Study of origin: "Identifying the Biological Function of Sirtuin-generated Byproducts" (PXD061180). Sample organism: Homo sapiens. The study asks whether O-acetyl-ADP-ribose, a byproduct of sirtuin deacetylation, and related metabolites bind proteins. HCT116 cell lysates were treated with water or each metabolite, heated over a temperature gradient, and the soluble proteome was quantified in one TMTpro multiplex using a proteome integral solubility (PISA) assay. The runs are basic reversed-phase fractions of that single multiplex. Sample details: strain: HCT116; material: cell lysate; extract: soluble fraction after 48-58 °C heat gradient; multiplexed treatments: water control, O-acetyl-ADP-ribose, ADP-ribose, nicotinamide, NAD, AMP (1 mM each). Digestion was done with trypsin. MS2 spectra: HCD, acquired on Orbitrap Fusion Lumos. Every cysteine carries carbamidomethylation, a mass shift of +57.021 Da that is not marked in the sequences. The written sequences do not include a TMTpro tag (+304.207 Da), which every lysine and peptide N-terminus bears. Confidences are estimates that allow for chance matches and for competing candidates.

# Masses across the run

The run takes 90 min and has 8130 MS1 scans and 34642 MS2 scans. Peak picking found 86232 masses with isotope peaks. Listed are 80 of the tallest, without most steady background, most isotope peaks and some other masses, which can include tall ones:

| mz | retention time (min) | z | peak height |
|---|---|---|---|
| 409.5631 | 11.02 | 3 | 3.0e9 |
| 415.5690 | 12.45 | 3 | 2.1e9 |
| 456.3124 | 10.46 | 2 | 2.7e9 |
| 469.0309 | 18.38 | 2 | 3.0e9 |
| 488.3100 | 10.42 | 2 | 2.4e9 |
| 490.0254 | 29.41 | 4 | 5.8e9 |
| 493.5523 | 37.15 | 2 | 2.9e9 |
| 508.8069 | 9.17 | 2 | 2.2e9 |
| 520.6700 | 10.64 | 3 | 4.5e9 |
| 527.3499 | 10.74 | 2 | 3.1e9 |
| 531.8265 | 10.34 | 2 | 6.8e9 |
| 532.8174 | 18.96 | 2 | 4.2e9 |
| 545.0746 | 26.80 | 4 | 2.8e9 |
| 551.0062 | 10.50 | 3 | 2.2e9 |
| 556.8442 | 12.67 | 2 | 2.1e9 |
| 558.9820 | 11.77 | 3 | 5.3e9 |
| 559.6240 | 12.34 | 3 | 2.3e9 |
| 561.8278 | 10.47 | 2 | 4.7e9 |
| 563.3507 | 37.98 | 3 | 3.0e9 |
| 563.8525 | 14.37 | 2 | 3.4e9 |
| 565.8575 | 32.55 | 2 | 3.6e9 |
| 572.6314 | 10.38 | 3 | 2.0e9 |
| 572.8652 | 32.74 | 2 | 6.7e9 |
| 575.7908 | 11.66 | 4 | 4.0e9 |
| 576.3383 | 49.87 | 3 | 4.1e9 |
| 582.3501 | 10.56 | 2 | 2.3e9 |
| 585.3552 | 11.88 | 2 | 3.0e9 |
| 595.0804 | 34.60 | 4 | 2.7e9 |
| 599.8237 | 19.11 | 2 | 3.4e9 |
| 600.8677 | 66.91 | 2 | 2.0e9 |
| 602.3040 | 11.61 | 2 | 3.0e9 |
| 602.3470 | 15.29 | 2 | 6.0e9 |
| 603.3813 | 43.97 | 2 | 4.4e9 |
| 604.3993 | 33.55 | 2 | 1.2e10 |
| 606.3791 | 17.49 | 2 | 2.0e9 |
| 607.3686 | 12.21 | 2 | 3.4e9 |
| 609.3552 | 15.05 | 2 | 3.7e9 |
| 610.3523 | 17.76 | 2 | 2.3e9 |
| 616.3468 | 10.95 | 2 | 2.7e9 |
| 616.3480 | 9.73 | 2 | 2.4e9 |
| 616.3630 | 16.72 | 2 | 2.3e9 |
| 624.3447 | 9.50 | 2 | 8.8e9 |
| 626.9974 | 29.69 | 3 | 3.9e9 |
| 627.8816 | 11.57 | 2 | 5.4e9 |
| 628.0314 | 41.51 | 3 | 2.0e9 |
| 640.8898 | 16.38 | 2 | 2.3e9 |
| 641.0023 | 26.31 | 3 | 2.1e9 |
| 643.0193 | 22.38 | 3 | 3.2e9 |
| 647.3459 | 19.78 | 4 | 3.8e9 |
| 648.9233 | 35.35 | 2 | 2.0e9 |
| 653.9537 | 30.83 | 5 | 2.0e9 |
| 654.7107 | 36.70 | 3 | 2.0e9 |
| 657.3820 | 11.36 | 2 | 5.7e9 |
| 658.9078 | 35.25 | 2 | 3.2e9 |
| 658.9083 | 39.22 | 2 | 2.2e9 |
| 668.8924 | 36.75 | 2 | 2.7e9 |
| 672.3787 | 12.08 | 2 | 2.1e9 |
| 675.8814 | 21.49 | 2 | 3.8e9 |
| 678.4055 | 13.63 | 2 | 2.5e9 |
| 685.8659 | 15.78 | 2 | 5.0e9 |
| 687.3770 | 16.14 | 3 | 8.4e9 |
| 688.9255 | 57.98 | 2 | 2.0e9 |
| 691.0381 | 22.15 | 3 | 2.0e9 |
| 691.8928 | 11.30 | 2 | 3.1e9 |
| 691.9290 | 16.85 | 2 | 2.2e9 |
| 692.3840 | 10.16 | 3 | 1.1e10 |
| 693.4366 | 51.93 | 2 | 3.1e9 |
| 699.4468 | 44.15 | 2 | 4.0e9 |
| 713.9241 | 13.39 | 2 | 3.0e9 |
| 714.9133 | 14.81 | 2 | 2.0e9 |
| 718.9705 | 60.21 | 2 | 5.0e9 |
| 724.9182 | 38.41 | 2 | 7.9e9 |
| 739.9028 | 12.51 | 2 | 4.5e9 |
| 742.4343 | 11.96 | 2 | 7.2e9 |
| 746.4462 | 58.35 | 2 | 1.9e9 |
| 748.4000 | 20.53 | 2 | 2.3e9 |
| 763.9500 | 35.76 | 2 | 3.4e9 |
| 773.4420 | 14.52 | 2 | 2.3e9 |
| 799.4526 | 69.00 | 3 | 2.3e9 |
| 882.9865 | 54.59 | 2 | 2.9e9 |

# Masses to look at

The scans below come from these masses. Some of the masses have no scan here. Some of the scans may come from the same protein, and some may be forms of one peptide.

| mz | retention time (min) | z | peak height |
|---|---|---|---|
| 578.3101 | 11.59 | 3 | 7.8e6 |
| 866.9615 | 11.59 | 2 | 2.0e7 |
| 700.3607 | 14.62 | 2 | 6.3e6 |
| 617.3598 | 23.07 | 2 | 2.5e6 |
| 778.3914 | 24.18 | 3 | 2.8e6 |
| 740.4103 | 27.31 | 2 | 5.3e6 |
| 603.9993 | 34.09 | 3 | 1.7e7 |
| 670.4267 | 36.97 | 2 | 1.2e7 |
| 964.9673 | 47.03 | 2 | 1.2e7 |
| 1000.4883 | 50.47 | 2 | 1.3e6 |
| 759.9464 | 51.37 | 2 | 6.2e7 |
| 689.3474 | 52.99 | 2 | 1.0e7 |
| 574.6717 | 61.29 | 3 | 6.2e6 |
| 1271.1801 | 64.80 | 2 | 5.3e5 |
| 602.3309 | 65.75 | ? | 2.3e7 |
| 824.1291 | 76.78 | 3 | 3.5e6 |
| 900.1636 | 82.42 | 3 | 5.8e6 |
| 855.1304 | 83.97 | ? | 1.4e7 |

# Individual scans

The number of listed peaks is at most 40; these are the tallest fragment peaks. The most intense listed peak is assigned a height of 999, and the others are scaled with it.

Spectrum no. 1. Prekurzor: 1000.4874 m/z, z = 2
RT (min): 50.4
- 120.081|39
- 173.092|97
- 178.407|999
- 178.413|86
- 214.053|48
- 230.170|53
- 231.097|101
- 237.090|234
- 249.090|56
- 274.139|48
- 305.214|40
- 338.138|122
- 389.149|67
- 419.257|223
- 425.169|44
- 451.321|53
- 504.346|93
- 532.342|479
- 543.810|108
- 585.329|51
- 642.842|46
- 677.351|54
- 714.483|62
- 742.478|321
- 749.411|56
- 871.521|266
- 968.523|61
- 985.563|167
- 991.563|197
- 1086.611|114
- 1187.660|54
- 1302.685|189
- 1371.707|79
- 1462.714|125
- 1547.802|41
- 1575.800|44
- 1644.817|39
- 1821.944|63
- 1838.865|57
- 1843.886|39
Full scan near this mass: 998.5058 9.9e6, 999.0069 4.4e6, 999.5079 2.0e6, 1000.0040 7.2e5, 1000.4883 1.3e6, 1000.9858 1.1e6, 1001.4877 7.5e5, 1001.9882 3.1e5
Hits:
1) NLPIENTTDCLSTM[Oxidation]A (0.99)
Protein: CYFIP-related Rac1 interactor B (CYRIB, Q9NUQ9)
Peak assignments: 237.090 y2 | 338.138 y3 | 425.169 y4 | 419.257 b1 | 532.342 b2 | 742.478 b4 | 871.521 b5 | 985.563 b6 | 1086.611 b7 | 1187.660 b8 | 1302.685 b9 | 1462.714 b10 | 1575.800 b11 | 173.092 y2-CH4SO | 274.139 y3-CH4SO | 1644.817 b12-H2O | 504.346 a2 | 714.483 a4 | 1547.802 a11 | 249.090 int. TM[Oxidation] | 389.149 int. DCL | 305.214 intact tag

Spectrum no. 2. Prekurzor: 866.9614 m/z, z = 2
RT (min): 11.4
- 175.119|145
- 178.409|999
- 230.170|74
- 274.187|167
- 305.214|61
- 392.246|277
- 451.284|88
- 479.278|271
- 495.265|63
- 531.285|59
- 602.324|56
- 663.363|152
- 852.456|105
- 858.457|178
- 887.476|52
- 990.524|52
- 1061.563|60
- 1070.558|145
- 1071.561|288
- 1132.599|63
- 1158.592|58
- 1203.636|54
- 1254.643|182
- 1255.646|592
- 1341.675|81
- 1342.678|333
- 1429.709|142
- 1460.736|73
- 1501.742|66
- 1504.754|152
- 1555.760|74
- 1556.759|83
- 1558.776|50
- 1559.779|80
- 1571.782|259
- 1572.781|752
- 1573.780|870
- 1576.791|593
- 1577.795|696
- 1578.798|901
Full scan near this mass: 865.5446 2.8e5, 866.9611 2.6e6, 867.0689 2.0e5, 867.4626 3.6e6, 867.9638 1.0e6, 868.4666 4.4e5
Hits:
1) SSPSPSAAAAAQEVR (0.99)
Protein: Cullin-4B (CUL4B, Q13620)
Peak assignments: 175.119 y1 | 274.187 y2 | 531.285 y4 | 602.324 y5 | 1070.558 y11 | 1254.643 y13 | 1341.675 y14 | 392.246 b1 | 479.278 b2 | 663.363 b4 | 451.284 a2 | 305.214 intact tag

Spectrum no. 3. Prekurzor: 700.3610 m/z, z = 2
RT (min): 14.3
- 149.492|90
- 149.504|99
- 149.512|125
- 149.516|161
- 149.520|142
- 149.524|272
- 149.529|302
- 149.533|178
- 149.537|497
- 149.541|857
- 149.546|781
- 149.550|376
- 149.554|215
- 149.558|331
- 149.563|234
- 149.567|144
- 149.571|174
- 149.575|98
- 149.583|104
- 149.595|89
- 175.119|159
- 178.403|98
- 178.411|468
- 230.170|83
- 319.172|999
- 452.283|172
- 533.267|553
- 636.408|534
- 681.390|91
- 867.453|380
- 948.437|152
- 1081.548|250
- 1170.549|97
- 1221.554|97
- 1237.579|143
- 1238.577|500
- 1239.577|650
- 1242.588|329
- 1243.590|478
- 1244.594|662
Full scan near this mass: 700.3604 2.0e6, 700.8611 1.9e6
Hits:
1) FTQADVDSGR (0.99)
Protein: Chondroitin sulfate proteoglycan 4 (CSPG4, Q6UVK1)
Peak assignments: 175.119 y1 | 319.172 y3 | 533.267 y5 | 948.437 y9 | 452.283 b1 | 681.390 b3 | 867.453 b5 | 1081.548 b7

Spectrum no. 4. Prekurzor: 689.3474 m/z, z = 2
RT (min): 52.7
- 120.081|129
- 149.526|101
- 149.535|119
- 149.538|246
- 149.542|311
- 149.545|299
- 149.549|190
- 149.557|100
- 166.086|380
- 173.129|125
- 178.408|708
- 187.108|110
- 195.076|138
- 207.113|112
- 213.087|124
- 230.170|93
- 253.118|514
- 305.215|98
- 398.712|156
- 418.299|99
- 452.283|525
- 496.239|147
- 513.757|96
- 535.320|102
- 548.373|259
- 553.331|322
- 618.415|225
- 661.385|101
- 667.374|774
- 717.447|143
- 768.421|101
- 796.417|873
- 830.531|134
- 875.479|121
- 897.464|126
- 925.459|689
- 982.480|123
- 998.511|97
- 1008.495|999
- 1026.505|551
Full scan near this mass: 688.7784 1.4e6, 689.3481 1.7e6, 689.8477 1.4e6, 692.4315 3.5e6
Hits:
1) FTNEETVSF (0.99)
Protein: CYFIP-related Rac1 interactor B (CYRIB, Q9NUQ9)
Peak assignments: 166.086 y1 | 253.118 y2 | 452.283 b1 | 553.331 b2 | 667.374 b3 | 796.417 b4 | 925.459 b5 | 1026.505 b6 | 535.320 b2-H2O | 1008.495 b6-H2O | 768.421 a4 | 897.464 a5 | 998.511 a6 | 187.108 int. VS | 120.081 immonium F | 305.215 intact tag

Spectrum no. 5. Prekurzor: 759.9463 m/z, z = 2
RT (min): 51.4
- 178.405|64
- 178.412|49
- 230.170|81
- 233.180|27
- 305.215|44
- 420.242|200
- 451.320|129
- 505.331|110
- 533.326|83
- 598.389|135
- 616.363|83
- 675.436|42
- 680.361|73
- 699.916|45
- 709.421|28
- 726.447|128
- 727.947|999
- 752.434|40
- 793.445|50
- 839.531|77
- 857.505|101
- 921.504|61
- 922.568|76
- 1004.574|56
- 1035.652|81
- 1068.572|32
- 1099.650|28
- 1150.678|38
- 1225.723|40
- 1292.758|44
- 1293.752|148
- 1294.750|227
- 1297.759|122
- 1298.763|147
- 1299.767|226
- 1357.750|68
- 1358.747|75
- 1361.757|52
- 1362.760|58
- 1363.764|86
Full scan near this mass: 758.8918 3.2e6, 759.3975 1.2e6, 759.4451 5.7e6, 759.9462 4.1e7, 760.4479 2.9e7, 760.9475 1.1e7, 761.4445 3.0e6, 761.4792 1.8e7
Hits:
1) DIM[Oxidation]IQFK (0.99)
Protein: Cullin-4B (CUL4B, Q13620)
Peak assignments: 451.320 y1 | 598.389 y2 | 726.447 y3 | 839.531 y4 | 1099.650 y6 | 420.242 b1 | 533.326 b2 | 680.361 b3 | 793.445 b4 | 921.504 b5 | 1068.572 b6 | 709.421 y3-NH3 | 922.568 y5-CH4SO | 1035.652 y6-CH4SO | 616.363 b3-CH4SO | 857.505 b5-CH4SO | 1004.574 b6-CH4SO | 505.331 a2 | 727.947 precursor-CH4SO++ | 305.215 intact tag

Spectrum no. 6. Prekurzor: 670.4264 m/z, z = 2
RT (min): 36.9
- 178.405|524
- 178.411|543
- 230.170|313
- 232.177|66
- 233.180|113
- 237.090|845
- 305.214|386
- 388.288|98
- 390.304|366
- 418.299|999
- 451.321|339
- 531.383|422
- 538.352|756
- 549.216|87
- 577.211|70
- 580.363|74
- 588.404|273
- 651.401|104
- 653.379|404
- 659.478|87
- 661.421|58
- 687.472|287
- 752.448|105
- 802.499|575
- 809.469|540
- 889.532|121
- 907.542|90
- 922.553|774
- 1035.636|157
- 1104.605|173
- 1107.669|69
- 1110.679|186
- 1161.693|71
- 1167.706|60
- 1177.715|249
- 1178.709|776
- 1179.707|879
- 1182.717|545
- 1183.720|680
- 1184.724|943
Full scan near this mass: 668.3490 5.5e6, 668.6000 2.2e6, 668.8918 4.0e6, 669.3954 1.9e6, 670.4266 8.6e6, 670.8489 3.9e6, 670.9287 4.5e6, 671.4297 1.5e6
Hits:
1) ILGVDSK (0.99)
Protein: Apolipoprotein B-100 (APOB, P04114)
Peak assignments: 451.321 y1 | 538.352 y2 | 653.379 y3 | 752.448 y4 | 809.469 y5 | 922.553 y6 | 418.299 b1 | 531.383 b2 | 588.404 b3 | 687.472 b4 | 802.499 b5 | 889.532 b6 | 390.304 a1 | 659.478 a4 | 661.421 precursor-H2O++ | 305.214 intact tag

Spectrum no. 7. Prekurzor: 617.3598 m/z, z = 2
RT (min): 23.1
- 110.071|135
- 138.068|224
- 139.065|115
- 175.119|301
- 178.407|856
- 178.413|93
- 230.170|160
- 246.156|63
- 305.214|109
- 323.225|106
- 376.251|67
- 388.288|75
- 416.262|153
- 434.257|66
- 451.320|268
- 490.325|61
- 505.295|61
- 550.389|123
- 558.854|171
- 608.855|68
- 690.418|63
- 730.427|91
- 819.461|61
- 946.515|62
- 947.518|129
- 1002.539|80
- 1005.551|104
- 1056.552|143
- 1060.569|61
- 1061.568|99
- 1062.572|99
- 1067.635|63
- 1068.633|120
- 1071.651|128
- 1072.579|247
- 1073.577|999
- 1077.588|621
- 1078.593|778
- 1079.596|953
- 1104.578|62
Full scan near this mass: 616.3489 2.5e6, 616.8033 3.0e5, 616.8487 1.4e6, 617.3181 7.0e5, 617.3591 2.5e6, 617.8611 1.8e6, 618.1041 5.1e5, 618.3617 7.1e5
Hits:
1) AELAEGALR (0.80)
2) AEAAELGLR (0.10)
Protein: AP-4 complex subunit mu-1 (AP4M1, O00189), if the peptide is right
Peak assignments, taking the likeliest candidate: 175.119 y1 | 416.262 y4 | 376.251 b1 | 505.295 b2 | 946.515 b7 | 305.214 intact tag

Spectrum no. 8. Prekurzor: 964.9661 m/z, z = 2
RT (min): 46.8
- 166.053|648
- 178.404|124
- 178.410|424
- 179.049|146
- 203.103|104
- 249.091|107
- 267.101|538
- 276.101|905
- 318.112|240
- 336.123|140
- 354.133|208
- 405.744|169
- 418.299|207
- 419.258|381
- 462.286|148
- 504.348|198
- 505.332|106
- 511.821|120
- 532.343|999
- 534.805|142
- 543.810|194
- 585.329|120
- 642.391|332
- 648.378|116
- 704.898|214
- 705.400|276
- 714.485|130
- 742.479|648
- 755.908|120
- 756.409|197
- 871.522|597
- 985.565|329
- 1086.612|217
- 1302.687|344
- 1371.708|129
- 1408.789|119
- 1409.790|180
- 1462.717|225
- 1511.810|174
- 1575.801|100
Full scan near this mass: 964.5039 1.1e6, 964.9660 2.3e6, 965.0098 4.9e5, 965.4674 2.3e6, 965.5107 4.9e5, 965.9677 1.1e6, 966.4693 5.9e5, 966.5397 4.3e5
Against scan 1, this peptide measures about 71.04 Da lighter. Recurring here: scan 1's b2, b4, b5, b6, b7, b9, b10 and b11. Shifted by that mass: that scan's y2 to 166.053 (y1 here), y3 to 267.101 (y2 here), y4 to 354.133 (y3 here).
Hits:
1) NLPIENTTDCLSTM[Oxidation] (0.99)
Protein: CYFIP-related Rac1 interactor B (CYRIB, Q9NUQ9)
Peak assignments: 166.053 y1 | 267.101 y2 | 354.133 y3 | 419.258 b1 | 532.343 b2 | 742.479 b4 | 871.522 b5 | 985.565 b6 | 1086.612 b7 | 1302.687 b9 | 1462.717 b10 | 1575.801 b11 | 203.103 y2-CH4SO | 249.091 y2-H2O | 336.123 y3-H2O | 504.348 a2 | 714.485 a4

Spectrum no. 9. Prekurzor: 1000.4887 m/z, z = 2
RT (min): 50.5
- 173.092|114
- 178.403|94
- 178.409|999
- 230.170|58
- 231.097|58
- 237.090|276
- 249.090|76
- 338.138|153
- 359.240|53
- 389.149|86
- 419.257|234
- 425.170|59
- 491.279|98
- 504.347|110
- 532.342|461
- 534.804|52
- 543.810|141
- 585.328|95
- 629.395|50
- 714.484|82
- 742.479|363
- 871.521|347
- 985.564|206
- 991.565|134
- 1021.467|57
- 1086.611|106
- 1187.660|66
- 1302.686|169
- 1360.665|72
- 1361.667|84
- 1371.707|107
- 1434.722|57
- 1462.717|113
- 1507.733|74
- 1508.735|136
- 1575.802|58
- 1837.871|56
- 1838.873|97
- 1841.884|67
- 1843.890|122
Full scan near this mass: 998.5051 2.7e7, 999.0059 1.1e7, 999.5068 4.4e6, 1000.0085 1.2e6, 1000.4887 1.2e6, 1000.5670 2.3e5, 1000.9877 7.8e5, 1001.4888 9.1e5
The same precursor as scan 1 and at about the same time. Recurring here: scan 1's b7, b8, b9, b10, b11, y2, y3 and y4.
Hits:
1) NLPIENTTDCLSTM[Oxidation]A (0.99)
Protein: CYFIP-related Rac1 interactor B (CYRIB, Q9NUQ9)
Peak assignments: 237.090 y2 | 338.138 y3 | 425.170 y4 | 419.257 b1 | 532.342 b2 | 629.395 b3 | 742.479 b4 | 871.521 b5 | 985.564 b6 | 1086.611 b7 | 1187.660 b8 | 1302.686 b9 | 1462.717 b10 | 1575.802 b11 | 173.092 y2-CH4SO | 504.347 a2 | 714.484 a4 | 1434.722 a10 | 249.090 int. TM[Oxidation] | 389.149 int. DCL

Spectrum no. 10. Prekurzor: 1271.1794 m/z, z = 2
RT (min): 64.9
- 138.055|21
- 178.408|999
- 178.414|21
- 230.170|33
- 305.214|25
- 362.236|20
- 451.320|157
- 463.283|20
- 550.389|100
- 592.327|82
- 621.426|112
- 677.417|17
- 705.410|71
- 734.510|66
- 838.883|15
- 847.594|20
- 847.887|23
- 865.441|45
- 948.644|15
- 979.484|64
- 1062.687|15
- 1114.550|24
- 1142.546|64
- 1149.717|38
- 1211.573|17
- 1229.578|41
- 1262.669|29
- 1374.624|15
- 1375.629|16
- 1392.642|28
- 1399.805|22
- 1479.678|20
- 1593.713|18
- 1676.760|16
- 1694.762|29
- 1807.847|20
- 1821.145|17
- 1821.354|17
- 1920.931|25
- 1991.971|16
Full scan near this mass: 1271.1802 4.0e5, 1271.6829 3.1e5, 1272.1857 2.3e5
Hits:
1) GTEICNYSYSNTILAVK (0.99)
Protein: WD repeat domain phosphoinositide-interacting protein 2 (WIPI2, Q9Y4P8)
Peak assignments: 451.320 y1 | 550.389 y2 | 621.426 y3 | 734.510 y4 | 847.594 y5 | 948.644 y6 | 1062.687 y7 | 1149.717 y8 | 1399.805 y10 | 362.236 b1 | 463.283 b2 | 592.327 b3 | 705.410 b4 | 865.441 b5 | 979.484 b6 | 1142.546 b7 | 1229.578 b8 | 1392.642 b9 | 1479.678 b10 | 1593.713 b11 | 1694.762 b12 | 1807.847 b13 | 1920.931 b14 | 1991.971 b15 | 1211.573 b8-H2O | 1374.624 b9-H2O | 1676.760 b12-H2O | 677.417 a4 | 1114.550 a7 | 1262.669 precursor-NH3++ | 305.214 intact tag | 1375.629 b9-H2O M+1

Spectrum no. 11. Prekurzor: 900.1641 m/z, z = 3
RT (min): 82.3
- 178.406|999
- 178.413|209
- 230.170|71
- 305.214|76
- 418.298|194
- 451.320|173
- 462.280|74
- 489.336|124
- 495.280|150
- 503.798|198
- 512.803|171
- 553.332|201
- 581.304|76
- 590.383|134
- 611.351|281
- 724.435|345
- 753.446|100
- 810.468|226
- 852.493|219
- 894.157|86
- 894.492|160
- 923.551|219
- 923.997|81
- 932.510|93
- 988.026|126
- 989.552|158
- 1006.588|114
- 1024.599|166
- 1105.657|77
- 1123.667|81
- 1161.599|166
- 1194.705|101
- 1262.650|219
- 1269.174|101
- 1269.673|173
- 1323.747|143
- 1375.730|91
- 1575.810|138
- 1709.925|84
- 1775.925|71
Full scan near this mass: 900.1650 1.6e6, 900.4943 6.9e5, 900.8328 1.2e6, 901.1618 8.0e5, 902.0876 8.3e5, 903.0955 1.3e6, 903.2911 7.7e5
Hits:
1) LATYGITVAELTGDHQLCK (0.99)
Protein: U5 small nuclear ribonucleoprotein 200 kDa helicase (SNRNP200, O75643)
Peak assignments: 451.320 y1 | 611.351 y2 | 724.435 y3 | 852.493 y4 | 989.552 y5 | 495.280 y5++ | 1161.599 y7 | 581.304 y7++ | 1262.650 y8 | 1375.730 y9 | 1575.810 y11 | 1775.925 y13 | 418.298 b1 | 489.336 b2 | 590.383 b3 | 753.446 b4 | 810.468 b5 | 923.551 b6 | 1024.599 b7 | 1123.667 b8 | 1194.705 b9 | 1323.747 b10 | 1709.925 b14 | 923.997 b15++ | 988.026 b16++ | 1006.588 b7-H2O | 1105.657 b8-H2O | 894.157 precursor-H2O+++ | 894.492 precursor-NH3+++ | 305.214 intact tag

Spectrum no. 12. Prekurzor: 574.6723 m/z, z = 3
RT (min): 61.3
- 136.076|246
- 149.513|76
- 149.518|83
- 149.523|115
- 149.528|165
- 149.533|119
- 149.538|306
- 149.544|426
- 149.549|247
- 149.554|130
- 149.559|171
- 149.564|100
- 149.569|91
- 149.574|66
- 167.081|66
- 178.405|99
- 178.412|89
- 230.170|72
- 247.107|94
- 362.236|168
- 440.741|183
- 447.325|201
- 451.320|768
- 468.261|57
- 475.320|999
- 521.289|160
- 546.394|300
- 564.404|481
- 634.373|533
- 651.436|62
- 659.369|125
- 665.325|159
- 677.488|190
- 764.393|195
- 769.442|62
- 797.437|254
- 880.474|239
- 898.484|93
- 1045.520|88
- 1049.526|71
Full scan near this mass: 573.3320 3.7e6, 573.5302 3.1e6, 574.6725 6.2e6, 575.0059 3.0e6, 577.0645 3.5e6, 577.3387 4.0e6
Hits:
1) DTLYTM[Oxidation]LIK (0.99)
Protein: Tumor necrosis factor receptor superfamily member 10B (TNFRSF10B, O14763)
Peak assignments: 451.320 y1 | 564.404 y2 | 677.488 y3 | 521.289 b2 | 634.373 b3 | 797.437 b4 | 898.484 b5 | 1045.520 b6 | 546.394 y2-H2O | 880.474 b5-H2O | 769.442 a4 | 136.076 immonium Y

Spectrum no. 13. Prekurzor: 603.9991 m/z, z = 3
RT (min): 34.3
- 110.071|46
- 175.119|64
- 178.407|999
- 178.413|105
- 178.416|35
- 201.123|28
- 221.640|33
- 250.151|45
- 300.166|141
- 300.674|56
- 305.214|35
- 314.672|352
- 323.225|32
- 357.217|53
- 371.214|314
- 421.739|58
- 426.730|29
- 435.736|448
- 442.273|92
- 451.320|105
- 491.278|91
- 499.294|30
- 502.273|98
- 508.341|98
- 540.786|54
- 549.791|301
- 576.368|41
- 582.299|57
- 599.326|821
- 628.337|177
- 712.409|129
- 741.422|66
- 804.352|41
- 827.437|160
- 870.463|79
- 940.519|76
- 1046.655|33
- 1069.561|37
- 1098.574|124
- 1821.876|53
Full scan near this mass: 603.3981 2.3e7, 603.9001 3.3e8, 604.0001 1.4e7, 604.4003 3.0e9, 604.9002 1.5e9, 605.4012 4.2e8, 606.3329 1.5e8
Hits:
1) HGELELDIPGAQAR (0.99)
Protein: Chondroitin sulfate proteoglycan 4 (CSPG4, Q6UVK1)
Peak assignments: 175.119 y1 | 502.273 y5 | 599.326 y6 | 300.166 y6++ | 712.409 y7 | 827.437 y8 | 940.519 y9 | 1069.561 y10 | 442.273 b1 | 221.640 b1++ | 499.294 b2 | 250.151 b2++ | 628.337 b3 | 314.672 b3++ | 741.422 b4 | 371.214 b4++ | 870.463 b5 | 435.736 b5++ | 1098.574 b7 | 549.791 b7++ | 582.299 y6-NH3 | 426.730 b5-H2O++ | 540.786 b7-H2O++ | 110.071 immonium H | 305.214 intact tag

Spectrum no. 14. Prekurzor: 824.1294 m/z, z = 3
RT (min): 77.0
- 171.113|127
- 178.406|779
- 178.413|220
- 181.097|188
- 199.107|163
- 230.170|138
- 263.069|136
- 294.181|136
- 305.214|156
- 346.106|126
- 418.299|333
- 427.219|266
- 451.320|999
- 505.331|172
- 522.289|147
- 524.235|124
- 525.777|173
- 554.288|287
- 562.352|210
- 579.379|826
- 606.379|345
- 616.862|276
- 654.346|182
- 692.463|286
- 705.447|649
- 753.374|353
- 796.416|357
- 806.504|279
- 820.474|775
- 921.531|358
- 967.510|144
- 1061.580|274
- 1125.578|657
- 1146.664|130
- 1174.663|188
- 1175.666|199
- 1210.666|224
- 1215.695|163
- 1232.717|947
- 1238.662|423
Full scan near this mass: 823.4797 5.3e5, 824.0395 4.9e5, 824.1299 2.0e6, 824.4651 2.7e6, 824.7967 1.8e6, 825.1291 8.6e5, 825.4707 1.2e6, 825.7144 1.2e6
Hits:
1) LSTVDM[Oxidation]TGIPTLDNLQK (0.99)
Protein: Phosphatidylglycerophosphatase and protein-tyrosine phosphatase 1 (PTPMT1, Q8WUK0)
Peak assignments: 451.320 y1 | 579.379 y2 | 692.463 y3 | 806.504 y4 | 921.531 y5 | 1232.717 y8 | 616.862 y8++ | 418.299 b1 | 505.331 b2 | 606.379 b3 | 705.447 b4 | 820.474 b5 | 967.510 b6 | 1125.578 b8 | 1238.662 b9 | 562.352 y2-NH3 | 1215.695 y8-NH3 | 1061.580 b8-CH4SO | 1174.663 b9-CH4SO | 1210.666 a9 | 171.113 int. GI | 181.097 int. PT-H2O | 199.107 int. PT | 263.069 int. DM[Oxidation] | 427.219 int. PTLD | 654.346 int. PTLDNL | 305.214 intact tag | 1175.666 b9-CH4SO M+1

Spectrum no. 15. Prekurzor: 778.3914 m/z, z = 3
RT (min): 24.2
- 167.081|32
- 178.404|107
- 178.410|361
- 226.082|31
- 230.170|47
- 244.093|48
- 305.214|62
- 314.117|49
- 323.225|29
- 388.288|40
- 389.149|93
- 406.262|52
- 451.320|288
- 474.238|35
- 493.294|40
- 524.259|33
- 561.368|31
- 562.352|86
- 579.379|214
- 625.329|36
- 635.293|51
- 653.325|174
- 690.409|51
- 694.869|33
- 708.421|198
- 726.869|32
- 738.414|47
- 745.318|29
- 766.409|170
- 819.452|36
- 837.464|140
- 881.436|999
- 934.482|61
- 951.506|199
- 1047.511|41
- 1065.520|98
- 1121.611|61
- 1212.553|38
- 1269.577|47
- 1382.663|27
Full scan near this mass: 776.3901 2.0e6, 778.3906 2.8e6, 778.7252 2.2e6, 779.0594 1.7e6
Hits:
1) TSCIDPSM[Oxidation]GLNEEQK (0.99)
Protein: Isobutyryl-CoA dehydrogenase, mitochondrial (ACAD8, Q9UKU7)
Peak assignments: 451.320 y1 | 579.379 y2 | 708.421 y3 | 837.464 y4 | 951.506 y5 | 1121.611 y7 | 726.869 y10++ | 406.262 b1 | 493.294 b2 | 653.325 b3 | 766.409 b4 | 881.436 b5 | 1065.520 b7 | 1212.553 b8 | 1269.577 b9 | 1382.663 b10 | 561.368 y2-H2O | 562.352 y2-NH3 | 690.409 y3-H2O | 819.452 y4-H2O | 934.482 y5-NH3 | 694.869 y10-CH4SO++ | 1047.511 b7-H2O | 625.329 a3 | 738.414 a4 | 226.082 int. NE-H2O | 244.093 int. NE | 389.149 int. CID | 305.214 intact tag

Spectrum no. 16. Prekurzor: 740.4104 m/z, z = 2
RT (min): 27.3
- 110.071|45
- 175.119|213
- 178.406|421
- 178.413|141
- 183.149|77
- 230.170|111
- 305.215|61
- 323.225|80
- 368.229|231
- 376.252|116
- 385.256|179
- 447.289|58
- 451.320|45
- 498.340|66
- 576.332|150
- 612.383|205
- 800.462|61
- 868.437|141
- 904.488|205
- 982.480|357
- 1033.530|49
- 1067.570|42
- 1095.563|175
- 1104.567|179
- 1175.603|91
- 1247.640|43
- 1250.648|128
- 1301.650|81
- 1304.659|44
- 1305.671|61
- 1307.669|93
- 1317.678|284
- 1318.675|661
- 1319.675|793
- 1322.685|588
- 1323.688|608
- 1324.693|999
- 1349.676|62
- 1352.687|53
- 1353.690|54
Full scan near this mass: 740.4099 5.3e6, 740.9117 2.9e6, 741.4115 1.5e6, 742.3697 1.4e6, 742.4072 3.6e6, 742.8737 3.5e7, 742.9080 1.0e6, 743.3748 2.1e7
Hits:
1) AAEYENIPIR (0.99)
Protein: U5 small nuclear ribonucleoprotein 200 kDa helicase (SNRNP200, O75643)
Peak assignments: 175.119 y1 | 385.256 y3 | 498.340 y4 | 612.383 y5 | 904.488 y7 | 1033.530 y8 | 1104.567 y9 | 376.252 b1 | 447.289 b2 | 576.332 b3 | 868.437 b5 | 982.480 b6 | 1095.563 b7 | 368.229 y3-NH3 | 1067.570 a7 | 305.215 intact tag

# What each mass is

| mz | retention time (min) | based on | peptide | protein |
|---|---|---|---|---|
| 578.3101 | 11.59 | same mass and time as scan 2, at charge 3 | SSPSPSAAAAAQEVR | CUL4B |
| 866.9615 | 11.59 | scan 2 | SSPSPSAAAAAQEVR | CUL4B |
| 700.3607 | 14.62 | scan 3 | FTQADVDSGR | CSPG4 |
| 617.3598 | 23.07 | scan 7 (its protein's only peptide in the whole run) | AELAEGALR (uncertain) | AP4M1, if the peptide is right (rests on one peptide) |
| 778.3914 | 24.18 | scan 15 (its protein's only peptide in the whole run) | TSCIDPSM[Oxidation]GLNEEQK | ACAD8 (rests on one peptide) |
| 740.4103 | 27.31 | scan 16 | AAEYENIPIR | SNRNP200 |
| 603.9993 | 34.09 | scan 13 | HGELELDIPGAQAR | CSPG4 |
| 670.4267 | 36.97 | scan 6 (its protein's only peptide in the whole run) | ILGVDSK | APOB (rests on one peptide) |
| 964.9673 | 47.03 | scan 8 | NLPIENTTDCLSTM[Oxidation] | CYRIB |
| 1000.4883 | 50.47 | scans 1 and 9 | NLPIENTTDCLSTM[Oxidation]A | CYRIB |
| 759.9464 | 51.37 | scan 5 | DIM[Oxidation]IQFK | CUL4B |
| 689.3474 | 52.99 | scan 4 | FTNEETVSF | CYRIB |
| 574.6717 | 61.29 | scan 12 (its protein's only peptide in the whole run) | DTLYTM[Oxidation]LIK | TNFRSF10B (rests on one peptide) |
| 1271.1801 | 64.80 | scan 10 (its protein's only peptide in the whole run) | GTEICNYSYSNTILAVK | WIPI2 (rests on one peptide) |
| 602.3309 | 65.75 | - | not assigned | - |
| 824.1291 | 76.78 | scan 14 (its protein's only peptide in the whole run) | LSTVDM[Oxidation]TGIPTLDNLQK | PTPMT1 (rests on one peptide) |
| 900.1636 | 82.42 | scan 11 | LATYGITVAELTGDHQLCK | SNRNP200 |
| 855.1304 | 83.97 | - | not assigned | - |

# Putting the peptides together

- Scans 1, 4, 8 and 9: 3 peptides of CYFIP-related Rac1 interactor B (CYRIB, Q9NUQ9). These scans cover residues 214-228 and 244-252 of its 324 residues.
- Scans 2 and 5: 2 peptides of Cullin-4B (CUL4B, Q13620). These scans cover residues 25-39 and 657-663 of its 913 residues.
- Scans 3 and 13: 2 peptides of Chondroitin sulfate proteoglycan 4 (CSPG4, Q6UVK1). These scans cover residues 478-491 and 1894-1903 of its 2322 residues.
- Scans 11 and 16: 2 peptides of U5 small nuclear ribonucleoprotein 200 kDa helicase (SNRNP200, O75643). These scans cover residues 559-577 and 1852-1861 of its 2136 residues.